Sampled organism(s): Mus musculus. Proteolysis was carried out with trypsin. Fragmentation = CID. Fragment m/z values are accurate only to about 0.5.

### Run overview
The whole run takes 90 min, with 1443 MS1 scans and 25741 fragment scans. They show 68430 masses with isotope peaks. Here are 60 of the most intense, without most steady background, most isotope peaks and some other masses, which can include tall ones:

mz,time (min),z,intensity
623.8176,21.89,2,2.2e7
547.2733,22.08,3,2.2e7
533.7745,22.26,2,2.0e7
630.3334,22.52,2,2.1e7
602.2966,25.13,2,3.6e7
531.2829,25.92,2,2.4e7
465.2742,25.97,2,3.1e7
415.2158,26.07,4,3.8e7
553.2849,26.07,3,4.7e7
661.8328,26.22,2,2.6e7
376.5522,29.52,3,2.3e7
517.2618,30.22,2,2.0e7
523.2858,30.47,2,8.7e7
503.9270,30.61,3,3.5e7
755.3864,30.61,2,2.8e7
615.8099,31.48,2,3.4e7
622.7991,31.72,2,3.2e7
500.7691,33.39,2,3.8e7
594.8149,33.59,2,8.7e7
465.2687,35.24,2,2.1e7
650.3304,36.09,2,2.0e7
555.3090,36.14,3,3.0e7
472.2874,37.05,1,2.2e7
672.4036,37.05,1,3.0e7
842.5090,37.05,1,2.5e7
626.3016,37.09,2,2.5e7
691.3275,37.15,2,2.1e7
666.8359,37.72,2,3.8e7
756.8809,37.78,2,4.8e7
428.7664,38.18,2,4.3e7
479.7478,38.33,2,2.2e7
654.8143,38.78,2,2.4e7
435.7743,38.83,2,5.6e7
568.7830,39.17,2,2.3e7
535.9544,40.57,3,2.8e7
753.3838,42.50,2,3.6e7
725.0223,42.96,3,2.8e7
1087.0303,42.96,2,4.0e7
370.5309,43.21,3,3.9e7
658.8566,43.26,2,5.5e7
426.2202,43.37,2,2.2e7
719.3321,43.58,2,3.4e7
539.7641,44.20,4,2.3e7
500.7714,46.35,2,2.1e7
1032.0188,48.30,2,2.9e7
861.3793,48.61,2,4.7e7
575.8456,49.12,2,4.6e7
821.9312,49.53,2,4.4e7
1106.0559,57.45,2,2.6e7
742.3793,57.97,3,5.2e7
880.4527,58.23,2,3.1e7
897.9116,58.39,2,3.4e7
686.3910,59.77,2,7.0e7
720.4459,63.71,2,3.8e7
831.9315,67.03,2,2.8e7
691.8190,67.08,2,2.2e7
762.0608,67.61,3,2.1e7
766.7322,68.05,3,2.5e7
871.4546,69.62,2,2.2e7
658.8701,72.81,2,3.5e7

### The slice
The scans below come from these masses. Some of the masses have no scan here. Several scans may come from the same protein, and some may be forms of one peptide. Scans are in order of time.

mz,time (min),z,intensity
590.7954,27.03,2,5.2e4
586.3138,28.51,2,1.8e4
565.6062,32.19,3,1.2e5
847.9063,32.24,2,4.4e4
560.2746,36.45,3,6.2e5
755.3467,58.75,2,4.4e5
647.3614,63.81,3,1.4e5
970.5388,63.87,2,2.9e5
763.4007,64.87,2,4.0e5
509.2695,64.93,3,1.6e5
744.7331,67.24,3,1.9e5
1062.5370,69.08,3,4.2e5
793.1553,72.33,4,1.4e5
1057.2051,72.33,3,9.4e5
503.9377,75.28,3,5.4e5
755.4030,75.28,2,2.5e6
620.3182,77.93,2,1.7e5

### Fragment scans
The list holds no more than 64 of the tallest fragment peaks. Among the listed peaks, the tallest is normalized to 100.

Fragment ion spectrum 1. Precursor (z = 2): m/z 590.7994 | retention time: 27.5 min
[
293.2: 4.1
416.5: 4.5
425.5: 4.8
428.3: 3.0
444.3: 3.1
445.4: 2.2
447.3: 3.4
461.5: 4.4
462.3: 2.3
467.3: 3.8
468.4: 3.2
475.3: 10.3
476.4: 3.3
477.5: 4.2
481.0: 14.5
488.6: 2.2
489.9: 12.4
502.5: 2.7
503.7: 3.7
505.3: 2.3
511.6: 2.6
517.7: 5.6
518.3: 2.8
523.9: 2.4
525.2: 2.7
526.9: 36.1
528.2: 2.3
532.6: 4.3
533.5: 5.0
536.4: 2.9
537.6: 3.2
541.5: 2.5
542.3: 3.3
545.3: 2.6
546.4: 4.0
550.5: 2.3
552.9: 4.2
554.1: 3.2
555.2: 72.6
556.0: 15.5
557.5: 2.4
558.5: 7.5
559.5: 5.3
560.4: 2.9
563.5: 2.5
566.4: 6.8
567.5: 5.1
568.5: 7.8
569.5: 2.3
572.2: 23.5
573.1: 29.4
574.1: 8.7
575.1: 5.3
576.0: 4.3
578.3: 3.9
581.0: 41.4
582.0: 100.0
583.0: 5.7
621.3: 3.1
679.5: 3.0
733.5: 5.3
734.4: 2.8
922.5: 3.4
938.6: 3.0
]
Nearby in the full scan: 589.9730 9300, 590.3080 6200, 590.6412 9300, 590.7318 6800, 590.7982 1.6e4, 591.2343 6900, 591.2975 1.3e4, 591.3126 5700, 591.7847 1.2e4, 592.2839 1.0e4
Interpretation: no reliable match

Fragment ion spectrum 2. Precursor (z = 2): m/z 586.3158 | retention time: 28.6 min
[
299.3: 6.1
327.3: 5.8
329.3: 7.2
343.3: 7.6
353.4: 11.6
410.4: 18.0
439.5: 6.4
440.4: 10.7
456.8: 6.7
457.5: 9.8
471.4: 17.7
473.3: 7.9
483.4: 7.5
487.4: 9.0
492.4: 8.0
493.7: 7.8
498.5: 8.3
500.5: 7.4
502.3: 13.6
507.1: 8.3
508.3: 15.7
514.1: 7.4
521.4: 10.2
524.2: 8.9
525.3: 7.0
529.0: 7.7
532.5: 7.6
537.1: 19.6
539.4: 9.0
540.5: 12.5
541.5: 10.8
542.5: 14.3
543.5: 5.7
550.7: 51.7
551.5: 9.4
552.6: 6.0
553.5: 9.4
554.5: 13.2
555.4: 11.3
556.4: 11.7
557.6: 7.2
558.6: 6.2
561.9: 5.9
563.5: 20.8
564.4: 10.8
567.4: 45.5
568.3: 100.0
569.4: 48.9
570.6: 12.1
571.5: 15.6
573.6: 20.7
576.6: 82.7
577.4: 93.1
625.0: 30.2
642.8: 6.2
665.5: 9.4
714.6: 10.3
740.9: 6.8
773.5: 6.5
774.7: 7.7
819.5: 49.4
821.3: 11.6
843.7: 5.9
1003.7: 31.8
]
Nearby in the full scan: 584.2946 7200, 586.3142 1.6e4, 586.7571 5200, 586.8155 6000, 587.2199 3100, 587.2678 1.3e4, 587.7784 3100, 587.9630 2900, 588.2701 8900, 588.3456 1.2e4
Interpretation: APPSPGPPAAPGR
Confidence: very strong
From: Microtubule cross-linking factor 1 (Mtcl1, Q3UHU5)
What each peak is: 568.3 y6, 577.4 parent-H2O(2+), 550.7 y12(2+), 819.5 y9, 569.4 y6 13C, 1003.7 y11, 410.4 y9(2+), 471.4 y5, 502.3 y11(2+), 353.4 b4, 665.5 y7, 329.3 y3

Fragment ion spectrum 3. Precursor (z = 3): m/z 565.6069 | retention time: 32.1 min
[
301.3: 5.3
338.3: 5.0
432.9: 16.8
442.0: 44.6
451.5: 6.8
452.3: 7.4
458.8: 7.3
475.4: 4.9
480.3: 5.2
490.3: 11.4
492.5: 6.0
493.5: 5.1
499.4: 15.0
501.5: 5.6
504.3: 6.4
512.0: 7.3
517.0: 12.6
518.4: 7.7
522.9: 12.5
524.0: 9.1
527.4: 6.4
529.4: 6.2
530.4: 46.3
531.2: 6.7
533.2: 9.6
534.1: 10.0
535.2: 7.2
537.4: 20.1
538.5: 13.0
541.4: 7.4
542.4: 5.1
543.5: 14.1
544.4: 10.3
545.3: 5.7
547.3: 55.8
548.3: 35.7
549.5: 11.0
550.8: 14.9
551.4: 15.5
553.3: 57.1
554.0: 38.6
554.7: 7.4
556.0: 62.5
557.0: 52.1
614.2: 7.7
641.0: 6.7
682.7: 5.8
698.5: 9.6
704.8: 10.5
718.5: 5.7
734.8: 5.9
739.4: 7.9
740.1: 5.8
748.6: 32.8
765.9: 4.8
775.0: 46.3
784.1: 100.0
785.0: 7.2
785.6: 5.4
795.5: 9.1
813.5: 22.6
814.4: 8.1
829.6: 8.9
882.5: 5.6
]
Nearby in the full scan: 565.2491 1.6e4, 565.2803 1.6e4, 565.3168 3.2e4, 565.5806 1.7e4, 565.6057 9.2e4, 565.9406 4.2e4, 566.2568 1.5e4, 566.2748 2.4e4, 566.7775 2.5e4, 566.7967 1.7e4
Interpretation: GAASKPADDPSM(ox)YQLK
Confidence: very strong
From: Talin-2 (Tln2, Q71LX4)
What each peak is: 784.1 y14(2+), 775.0 b15(2+), 442.0 y7(2+), 748.6 y13(2+), 813.5 b9, 551.4 y4, 499.4 y8(2+) or b11(2+), 490.3 b11-H2O(2+) or y8-H2O(2+), 704.8 y12(2+), 698.5 y5 or b8, 814.4 b9 13C, 641.0 y11(2+), 718.5 b14(2+), 882.5 y7

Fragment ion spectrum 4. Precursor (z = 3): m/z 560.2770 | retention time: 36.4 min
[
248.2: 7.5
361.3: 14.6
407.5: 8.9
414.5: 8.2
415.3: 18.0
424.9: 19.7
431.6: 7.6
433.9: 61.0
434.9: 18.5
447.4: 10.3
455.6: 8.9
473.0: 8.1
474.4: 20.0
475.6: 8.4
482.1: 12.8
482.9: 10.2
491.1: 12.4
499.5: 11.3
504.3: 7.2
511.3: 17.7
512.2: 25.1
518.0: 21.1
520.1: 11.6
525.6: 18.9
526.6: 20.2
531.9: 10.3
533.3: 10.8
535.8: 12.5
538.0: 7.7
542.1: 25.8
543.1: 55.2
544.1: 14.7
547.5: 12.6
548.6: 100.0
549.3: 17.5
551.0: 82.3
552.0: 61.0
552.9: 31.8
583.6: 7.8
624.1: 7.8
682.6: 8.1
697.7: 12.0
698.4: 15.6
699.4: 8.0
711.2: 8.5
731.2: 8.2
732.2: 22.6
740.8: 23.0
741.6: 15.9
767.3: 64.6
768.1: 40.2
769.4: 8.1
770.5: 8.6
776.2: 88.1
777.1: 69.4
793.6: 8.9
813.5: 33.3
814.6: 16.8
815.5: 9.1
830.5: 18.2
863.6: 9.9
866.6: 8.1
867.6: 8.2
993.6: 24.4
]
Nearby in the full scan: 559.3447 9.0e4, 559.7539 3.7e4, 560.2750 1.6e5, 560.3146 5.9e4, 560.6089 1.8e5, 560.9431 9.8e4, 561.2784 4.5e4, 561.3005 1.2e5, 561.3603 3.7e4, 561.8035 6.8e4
Against scan 3, this peptide measures about 15.99 Da lighter. The peaks in common include that scan's b9. Moved by the same mass, divided by the ion's charge: scan 3's b15(2+) to 767.3, y7 to 866.6, y7(2+) to 433.9, y14(2+) to 776.2.
Interpretation: GAASKPADDPSMYQLK
Confidence: very strong
From: Talin-2 (Tln2, Q71LX4)
What each peak is: 548.6 y9(2+), 776.2 y14(2+), 767.3 b15(2+), 433.9 y7(2+), 813.5 b9, 512.2 b6, 415.3 b5, 814.6 b9 13C, 698.4 b8, 499.5 b11(2+), 407.5 b9(2+), 769.4 y6, 866.6 y7, 699.4 b8 13C, 583.6 b7, 624.1 y11-H2O(2+)

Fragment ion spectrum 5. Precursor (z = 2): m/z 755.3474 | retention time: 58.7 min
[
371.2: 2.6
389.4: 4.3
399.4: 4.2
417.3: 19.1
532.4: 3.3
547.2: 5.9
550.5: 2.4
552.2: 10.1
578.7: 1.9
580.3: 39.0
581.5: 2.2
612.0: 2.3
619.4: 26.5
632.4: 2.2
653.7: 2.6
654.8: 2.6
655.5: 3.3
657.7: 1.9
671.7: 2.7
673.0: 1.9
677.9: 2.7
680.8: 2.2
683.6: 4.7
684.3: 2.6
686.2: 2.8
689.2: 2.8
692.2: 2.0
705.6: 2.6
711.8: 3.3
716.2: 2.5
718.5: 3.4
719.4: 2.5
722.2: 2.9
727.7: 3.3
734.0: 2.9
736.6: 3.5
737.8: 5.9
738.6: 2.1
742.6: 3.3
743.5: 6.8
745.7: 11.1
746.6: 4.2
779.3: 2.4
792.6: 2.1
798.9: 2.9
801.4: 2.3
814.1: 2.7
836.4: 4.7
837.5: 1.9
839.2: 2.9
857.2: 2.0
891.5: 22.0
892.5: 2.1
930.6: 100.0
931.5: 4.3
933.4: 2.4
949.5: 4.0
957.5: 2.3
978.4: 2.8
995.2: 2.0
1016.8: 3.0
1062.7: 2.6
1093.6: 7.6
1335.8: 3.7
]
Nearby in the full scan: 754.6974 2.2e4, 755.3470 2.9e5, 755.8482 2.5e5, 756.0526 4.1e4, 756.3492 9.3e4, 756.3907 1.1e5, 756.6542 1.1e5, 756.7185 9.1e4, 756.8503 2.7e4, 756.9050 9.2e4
Interpretation: (pyro)-QASFYPDVSEEVR
Confidence: very strong
From: Talin-2 (Tln2, Q71LX4)
What each peak is: 930.6 y8, 580.3 b5, 619.4 y5, 891.5 b8, 417.3 b4, 552.2 a5, 1093.6 y9, 389.4 a4, 931.5 y8 13C, 399.4 b4-H2O, 1335.8 b12, 718.5 y6, 532.4 y4, 978.4 b9, 581.5 b5 13C, 892.5 b8 13C

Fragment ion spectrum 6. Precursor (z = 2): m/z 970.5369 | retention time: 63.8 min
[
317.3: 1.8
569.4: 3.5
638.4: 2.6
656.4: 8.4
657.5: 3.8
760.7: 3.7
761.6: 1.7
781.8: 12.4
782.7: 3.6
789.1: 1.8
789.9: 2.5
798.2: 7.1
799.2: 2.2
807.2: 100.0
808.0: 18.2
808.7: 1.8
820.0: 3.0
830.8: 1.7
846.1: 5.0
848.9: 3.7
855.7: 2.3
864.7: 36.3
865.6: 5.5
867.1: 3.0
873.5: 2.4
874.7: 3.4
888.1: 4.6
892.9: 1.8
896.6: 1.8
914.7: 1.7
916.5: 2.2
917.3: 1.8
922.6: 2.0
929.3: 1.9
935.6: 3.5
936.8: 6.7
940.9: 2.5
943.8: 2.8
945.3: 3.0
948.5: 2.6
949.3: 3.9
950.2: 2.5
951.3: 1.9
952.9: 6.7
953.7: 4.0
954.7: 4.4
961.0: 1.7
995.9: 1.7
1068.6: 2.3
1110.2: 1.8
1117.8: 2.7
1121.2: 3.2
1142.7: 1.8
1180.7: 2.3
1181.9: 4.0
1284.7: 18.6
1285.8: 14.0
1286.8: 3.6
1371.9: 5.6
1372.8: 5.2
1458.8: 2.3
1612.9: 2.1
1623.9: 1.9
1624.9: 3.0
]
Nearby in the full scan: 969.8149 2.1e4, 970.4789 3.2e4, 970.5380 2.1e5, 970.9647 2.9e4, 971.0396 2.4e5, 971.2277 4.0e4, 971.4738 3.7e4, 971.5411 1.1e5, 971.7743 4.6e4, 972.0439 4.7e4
Interpretation: LVDPGSSPSQVLSAATIVAK
Confidence: strong
From: Talin-2 (Tln2, Q71LX4)
What each peak is: 807.2 y17(2+), 864.7 y18(2+), 1284.7 y13, 1285.8 y13 13C, 656.4 b7, 1371.9 y14, 1372.8 y14 13C, 954.7 y10-H2O, 657.5 b7 13C, 569.4 b6, 638.4 b7-H2O, 873.5 y9, 1458.8 y15, 1180.7 b12, 1612.9 y17, 1623.9 b17, 317.3 y3

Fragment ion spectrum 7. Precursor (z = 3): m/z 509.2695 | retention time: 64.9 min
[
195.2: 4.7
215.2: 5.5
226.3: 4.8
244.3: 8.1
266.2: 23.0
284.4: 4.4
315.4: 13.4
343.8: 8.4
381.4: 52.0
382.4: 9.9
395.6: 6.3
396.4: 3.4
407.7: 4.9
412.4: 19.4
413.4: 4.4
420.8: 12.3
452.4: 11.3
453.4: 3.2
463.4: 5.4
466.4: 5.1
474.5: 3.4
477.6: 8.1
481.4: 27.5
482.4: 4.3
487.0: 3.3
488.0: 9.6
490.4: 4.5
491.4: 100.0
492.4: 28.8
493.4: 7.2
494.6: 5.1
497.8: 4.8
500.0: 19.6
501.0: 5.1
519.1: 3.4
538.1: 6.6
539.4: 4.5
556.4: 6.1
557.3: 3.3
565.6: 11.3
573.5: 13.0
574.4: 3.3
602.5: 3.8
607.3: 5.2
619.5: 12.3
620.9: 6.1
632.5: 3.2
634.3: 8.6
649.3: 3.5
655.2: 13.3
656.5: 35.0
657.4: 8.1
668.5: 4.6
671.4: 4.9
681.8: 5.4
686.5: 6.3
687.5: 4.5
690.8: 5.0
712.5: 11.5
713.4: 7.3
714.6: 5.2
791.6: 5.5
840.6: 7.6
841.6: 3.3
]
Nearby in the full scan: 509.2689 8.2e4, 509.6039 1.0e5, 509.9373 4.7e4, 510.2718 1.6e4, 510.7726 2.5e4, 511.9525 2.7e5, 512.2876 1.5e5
Interpretation: TLAESALQM(ox)LYAAK
Confidence: very strong
From: Talin-2 (Tln2, Q71LX4)
What each peak is: 656.5 y12(2+), 481.4 b9(2+), 655.2 b12(2+), 573.5 b6, 420.8 y7(2+), 619.5 b11(2+), 712.5 y6, 565.6 y5, 452.4 y4, 343.8 b7(2+), 477.6 y8(2+), 840.6 y7, 686.5 b7, 620.9 y11(2+), 215.2 b2, 668.5 b7-H2O, 574.4 b6 13C, 841.6 y7 13C, 453.4 y4 13C

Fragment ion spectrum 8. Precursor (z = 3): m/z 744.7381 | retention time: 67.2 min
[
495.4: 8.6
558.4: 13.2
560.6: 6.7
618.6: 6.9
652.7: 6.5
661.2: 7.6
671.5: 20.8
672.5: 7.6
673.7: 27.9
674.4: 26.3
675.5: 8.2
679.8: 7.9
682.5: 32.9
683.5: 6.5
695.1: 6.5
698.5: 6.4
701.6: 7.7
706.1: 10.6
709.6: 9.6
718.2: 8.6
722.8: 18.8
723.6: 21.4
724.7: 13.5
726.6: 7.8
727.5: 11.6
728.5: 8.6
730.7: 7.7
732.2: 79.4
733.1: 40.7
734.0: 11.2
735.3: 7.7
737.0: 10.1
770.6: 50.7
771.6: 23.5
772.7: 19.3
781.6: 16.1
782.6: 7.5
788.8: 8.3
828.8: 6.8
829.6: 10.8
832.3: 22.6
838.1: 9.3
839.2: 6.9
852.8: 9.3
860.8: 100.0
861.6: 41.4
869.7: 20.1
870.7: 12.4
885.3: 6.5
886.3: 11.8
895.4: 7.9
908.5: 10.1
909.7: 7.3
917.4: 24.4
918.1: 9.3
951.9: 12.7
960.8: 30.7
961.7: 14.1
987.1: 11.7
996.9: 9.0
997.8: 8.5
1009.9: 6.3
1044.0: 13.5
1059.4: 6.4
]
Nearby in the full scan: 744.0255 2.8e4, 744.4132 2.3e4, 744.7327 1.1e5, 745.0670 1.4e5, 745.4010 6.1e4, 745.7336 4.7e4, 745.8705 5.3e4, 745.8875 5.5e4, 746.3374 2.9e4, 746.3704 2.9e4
Interpretation: LGAASLGSNDPETQVVLINAIK with a sodium ion in place of a proton (+21.982 Da) (unlocalised)
Confidence: strong
From: Talin-2 (Tln2, Q71LX4)
What each peak is: 860.8 y16(2+), 732.2 b15(2+), 770.6 y7, 682.5 b14(2+), 960.8 y18(2+), 917.4 y17(2+), 771.6 y7 13C, 832.3 y15(2+), 671.5 y6, 869.7 y8, 781.6 b16(2+), 558.4 y5, 870.7 y8 13C, 987.1 b20(2+) or y19-H2O(2+), 838.1 b17(2+), 495.4 b6-H2O, 788.8 y14(2+), 672.5 y6 13C

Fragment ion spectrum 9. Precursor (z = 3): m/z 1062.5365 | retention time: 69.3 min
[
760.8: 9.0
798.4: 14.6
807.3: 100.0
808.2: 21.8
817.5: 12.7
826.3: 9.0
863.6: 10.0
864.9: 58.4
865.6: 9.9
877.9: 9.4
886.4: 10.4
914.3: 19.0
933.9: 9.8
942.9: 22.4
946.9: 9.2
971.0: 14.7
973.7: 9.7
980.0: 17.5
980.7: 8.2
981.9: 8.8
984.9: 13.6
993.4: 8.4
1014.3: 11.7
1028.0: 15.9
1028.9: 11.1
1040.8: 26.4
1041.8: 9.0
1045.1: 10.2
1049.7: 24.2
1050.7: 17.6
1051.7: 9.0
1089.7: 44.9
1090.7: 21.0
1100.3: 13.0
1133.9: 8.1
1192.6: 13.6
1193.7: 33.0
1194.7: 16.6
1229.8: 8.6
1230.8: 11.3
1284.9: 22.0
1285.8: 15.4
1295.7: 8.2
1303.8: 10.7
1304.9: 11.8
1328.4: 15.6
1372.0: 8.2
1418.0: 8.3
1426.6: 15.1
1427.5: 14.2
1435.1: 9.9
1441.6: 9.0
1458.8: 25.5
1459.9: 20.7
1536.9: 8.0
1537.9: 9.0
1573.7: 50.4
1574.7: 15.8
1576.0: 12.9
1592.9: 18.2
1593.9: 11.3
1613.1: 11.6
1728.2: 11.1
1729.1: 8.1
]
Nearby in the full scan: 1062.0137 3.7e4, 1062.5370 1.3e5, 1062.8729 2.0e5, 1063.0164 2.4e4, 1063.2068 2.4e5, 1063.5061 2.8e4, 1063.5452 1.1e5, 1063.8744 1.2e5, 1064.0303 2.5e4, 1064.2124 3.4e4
Relative to scan 6, the neutral mass is about 1245.53 Da heavier. The peaks in common include that scan's y13, y17 and y17(2+).
Interpretation: ANQAIQM(ox)AC(cam)QNLVDPGSSPSQVLSAATIVAK
Confidence: strong
From: Talin-2 (Tln2, Q71LX4)
What each peak is: 807.3 y17(2+), 864.9 y18(2+) or b16(2+), 1573.7 b14, 1458.8 b13 or y15, 1284.9 y13, 914.3 y19(2+), 1574.7 b14 13C, 1328.4 b26(2+), 1285.8 y13 13C, 1613.1 y17

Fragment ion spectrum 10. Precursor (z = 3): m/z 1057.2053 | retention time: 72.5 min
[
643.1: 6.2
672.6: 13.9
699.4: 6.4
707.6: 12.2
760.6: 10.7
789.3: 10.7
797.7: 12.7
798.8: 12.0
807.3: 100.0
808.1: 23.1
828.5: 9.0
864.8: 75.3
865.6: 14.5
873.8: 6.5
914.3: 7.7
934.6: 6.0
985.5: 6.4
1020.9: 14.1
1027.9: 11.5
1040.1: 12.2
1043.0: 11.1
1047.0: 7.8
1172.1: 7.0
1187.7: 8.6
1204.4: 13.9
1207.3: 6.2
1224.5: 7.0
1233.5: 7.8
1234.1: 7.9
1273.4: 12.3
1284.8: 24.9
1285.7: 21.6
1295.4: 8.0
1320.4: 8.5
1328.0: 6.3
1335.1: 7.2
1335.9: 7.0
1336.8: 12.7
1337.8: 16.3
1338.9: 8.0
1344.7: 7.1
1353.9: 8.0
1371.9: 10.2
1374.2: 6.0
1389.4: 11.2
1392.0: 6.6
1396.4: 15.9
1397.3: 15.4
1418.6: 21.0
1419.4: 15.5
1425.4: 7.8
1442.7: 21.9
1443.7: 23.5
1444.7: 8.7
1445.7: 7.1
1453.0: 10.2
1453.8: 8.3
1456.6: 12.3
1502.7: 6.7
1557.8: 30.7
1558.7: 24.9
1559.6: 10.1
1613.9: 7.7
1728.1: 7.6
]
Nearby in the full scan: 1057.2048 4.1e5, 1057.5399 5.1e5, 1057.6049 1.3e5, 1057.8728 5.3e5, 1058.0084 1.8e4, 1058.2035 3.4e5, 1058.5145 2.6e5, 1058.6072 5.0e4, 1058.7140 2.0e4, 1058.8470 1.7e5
Against scan 9, this peptide measures about 15.99 Da lighter. Shared peaks include scan 9's y17(2+) and y19(2+). Shifted by that mass, divided by the ion's charge: that scan's b14 to 1557.8, b26(2+) to 1320.4.
Interpretation: ANQAIQMAC(cam)QNLVDPGSSPSQVLSAATIVAK
Confidence: strong
From: Talin-2 (Tln2, Q71LX4)
What each peak is: 807.3 y17(2+), 864.8 y18(2+), 1557.8 b14, 1558.7 b14 13C, 1284.8 y13 or b25(2+), 1443.7 b13 13C, 1442.7 b13, 672.6 b12(2+), 1336.8 y26(2+), 1027.9 y21(2+), 760.6 y8, 1371.9 y14, 828.5 b8, 1187.7 y12, 1320.4 b26(2+), 1353.9 y14-H2O, 914.3 y19(2+), 1728.1 y18, 1172.1 y23(2+), 873.8 y9, 643.1 y13(2+), 1207.3 y24(2+), 934.6 b18-H2O(2+)

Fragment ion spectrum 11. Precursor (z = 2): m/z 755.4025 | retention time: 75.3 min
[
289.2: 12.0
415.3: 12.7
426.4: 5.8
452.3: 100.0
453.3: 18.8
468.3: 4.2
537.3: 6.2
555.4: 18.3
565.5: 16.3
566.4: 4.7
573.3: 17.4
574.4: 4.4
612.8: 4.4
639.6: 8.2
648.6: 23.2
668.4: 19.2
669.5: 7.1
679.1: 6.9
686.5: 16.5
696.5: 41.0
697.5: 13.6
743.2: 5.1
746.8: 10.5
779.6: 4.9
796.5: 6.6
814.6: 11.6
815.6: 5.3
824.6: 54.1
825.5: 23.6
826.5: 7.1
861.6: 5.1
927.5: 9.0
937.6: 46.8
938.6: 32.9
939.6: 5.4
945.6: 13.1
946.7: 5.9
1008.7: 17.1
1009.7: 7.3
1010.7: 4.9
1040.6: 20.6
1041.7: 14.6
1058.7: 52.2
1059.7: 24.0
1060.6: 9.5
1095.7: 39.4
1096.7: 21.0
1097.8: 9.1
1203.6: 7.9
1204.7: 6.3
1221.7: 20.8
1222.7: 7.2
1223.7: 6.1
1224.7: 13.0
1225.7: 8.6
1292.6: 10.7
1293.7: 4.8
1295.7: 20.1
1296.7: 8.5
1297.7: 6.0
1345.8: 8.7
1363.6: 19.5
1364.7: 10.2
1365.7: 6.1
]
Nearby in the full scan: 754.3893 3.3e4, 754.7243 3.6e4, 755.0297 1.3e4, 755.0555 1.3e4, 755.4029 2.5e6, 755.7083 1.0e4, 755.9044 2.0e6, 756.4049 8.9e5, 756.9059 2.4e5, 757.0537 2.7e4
Compared with scan 7, this peptide measures about 16.00 Da lighter. Shared peaks include that scan's b6, b7, y4 and y5. Moved by the same mass, divided by the ion's charge: scan 7's y6 to 696.5, y7 to 824.6, y12(2+) to 648.6.
Interpretation: TLAESALQMLYAAK
Confidence: very strong
From: Talin-2 (Tln2, Q71LX4)
What each peak is: 452.3 y4, 824.6 y7, 1058.7 b10, 937.6 y8, 696.5 y6, 1095.7 y10, 938.6 y8 13C, 1059.7 b10 13C, 825.5 y7 13C, 648.6 y12(2+), 1096.7 y10 13C, 1221.7 b11, 1040.6 b10-H2O, 1295.7 y12, 1363.6 b13, 668.4 b7-H2O, 453.3 y4 13C, 555.4 b6-H2O, 573.3 b6, 1008.7 y9, 686.5 b7, 565.5 y5, 1041.7 b10-H2O 13C, 697.5 y6 13C, 945.6 b9, 1224.7 y11, 415.3 b4, 289.2 y3, 814.6 b8, 1292.6 b12, 746.8 parent-H2O(2+), 1364.7 b13 13C, 927.5 b9-H2O, 1345.8 b13-H2O, 1225.7 y11 13C, 1296.7 y12 13C, 639.6 y12-H2O(2+), 1203.6 b11-H2O, 1009.7 y9 13C, 1222.7 b11 13C, 796.5 b8-H2O, 946.7 b9 13C, 815.6 b8 13C, 1293.7 b12 13C, 566.4 y5 13C, 574.4 b6 13C

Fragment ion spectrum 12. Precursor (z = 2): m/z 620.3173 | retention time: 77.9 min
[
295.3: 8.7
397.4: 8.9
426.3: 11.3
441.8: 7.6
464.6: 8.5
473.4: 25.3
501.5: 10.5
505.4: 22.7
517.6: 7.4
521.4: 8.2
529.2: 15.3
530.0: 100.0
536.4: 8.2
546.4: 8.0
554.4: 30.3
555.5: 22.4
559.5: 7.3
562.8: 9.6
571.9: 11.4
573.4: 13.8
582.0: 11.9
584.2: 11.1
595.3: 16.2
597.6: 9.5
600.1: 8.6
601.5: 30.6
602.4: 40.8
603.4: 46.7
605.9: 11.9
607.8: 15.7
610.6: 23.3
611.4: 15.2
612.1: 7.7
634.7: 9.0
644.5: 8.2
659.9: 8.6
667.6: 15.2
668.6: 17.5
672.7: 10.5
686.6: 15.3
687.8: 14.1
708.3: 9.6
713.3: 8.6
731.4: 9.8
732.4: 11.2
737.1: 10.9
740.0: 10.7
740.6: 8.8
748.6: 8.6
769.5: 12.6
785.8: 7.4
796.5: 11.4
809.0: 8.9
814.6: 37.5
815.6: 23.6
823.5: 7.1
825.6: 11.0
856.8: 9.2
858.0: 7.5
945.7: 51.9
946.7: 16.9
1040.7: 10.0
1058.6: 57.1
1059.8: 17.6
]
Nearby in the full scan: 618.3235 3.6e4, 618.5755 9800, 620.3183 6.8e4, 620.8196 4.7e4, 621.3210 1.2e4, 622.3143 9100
Compared with scan 11, the neutral mass is about 270.17 Da lighter. Shared peaks include that scan's b6, b7, b8, b9 and b10. Shifted by that mass: scan 11's y5 to 295.3 (y2 here), y6 to 426.3 (y3 here), y7 to 554.4 (y4 here), y8 to 667.6 (y5 here), y10 to 825.6 (y7 here).
Interpretation: TLAESALQMLY
Confidence: very strong
From: Talin-2 (Tln2, Q71LX4)
What each peak is: 1058.6 b10, 945.7 b9, 814.6 b8, 554.4 y4, 815.6 b8 13C, 1059.8 b10 13C, 668.6 b7-H2O, 946.7 b9 13C, 686.6 b7, 667.6 y5, 573.4 b6, 796.5 b8-H2O, 426.3 y3, 825.6 y7, 1040.7 b10-H2O, 397.4 b4-H2O, 295.3 y2, 536.4 y4-H2O

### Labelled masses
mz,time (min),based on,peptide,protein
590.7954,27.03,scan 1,unassigned,-
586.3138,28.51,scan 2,APPSPGPPAAPGR,Mtcl1
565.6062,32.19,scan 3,GAASKPADDPSM(ox)YQLK,Tln2
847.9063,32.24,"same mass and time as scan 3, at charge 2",GAASKPADDPSM(ox)YQLK,Tln2
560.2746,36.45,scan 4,GAASKPADDPSMYQLK,Tln2
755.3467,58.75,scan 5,(pyro)-QASFYPDVSEEVR,Tln2
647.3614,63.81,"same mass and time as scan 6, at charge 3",LVDPGSSPSQVLSAATIVAK,Tln2
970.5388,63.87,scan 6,LVDPGSSPSQVLSAATIVAK,Tln2
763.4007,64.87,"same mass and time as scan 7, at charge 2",TLAESALQM(ox)LYAAK,Tln2
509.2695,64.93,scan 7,TLAESALQM(ox)LYAAK,Tln2
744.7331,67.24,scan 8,LGAASLGSNDPETQVVLINAIK + a sodium ion in place of a proton (+21.982 Da) (site open),Tln2
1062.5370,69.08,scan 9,ANQAIQM(ox)AC(cam)QNLVDPGSSPSQVLSAATIVAK,Tln2
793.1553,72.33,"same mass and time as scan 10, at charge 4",ANQAIQMAC(cam)QNLVDPGSSPSQVLSAATIVAK,Tln2
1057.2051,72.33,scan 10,ANQAIQMAC(cam)QNLVDPGSSPSQVLSAATIVAK,Tln2
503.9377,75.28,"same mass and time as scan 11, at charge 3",TLAESALQMLYAAK,Tln2
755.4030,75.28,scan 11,TLAESALQMLYAAK,Tln2
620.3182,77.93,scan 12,TLAESALQMLY,Tln2

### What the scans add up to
- Scans 3, 4, 5, 6, 7, 8, 9, 10, 11 and 12: 7 peptides of Talin-2 (Tln2, Q71LX4). These scans cover residues 1473-1503, 1770-1783, 1976-1997, 2012-2027 and 2133-2145 of its 2375 residues.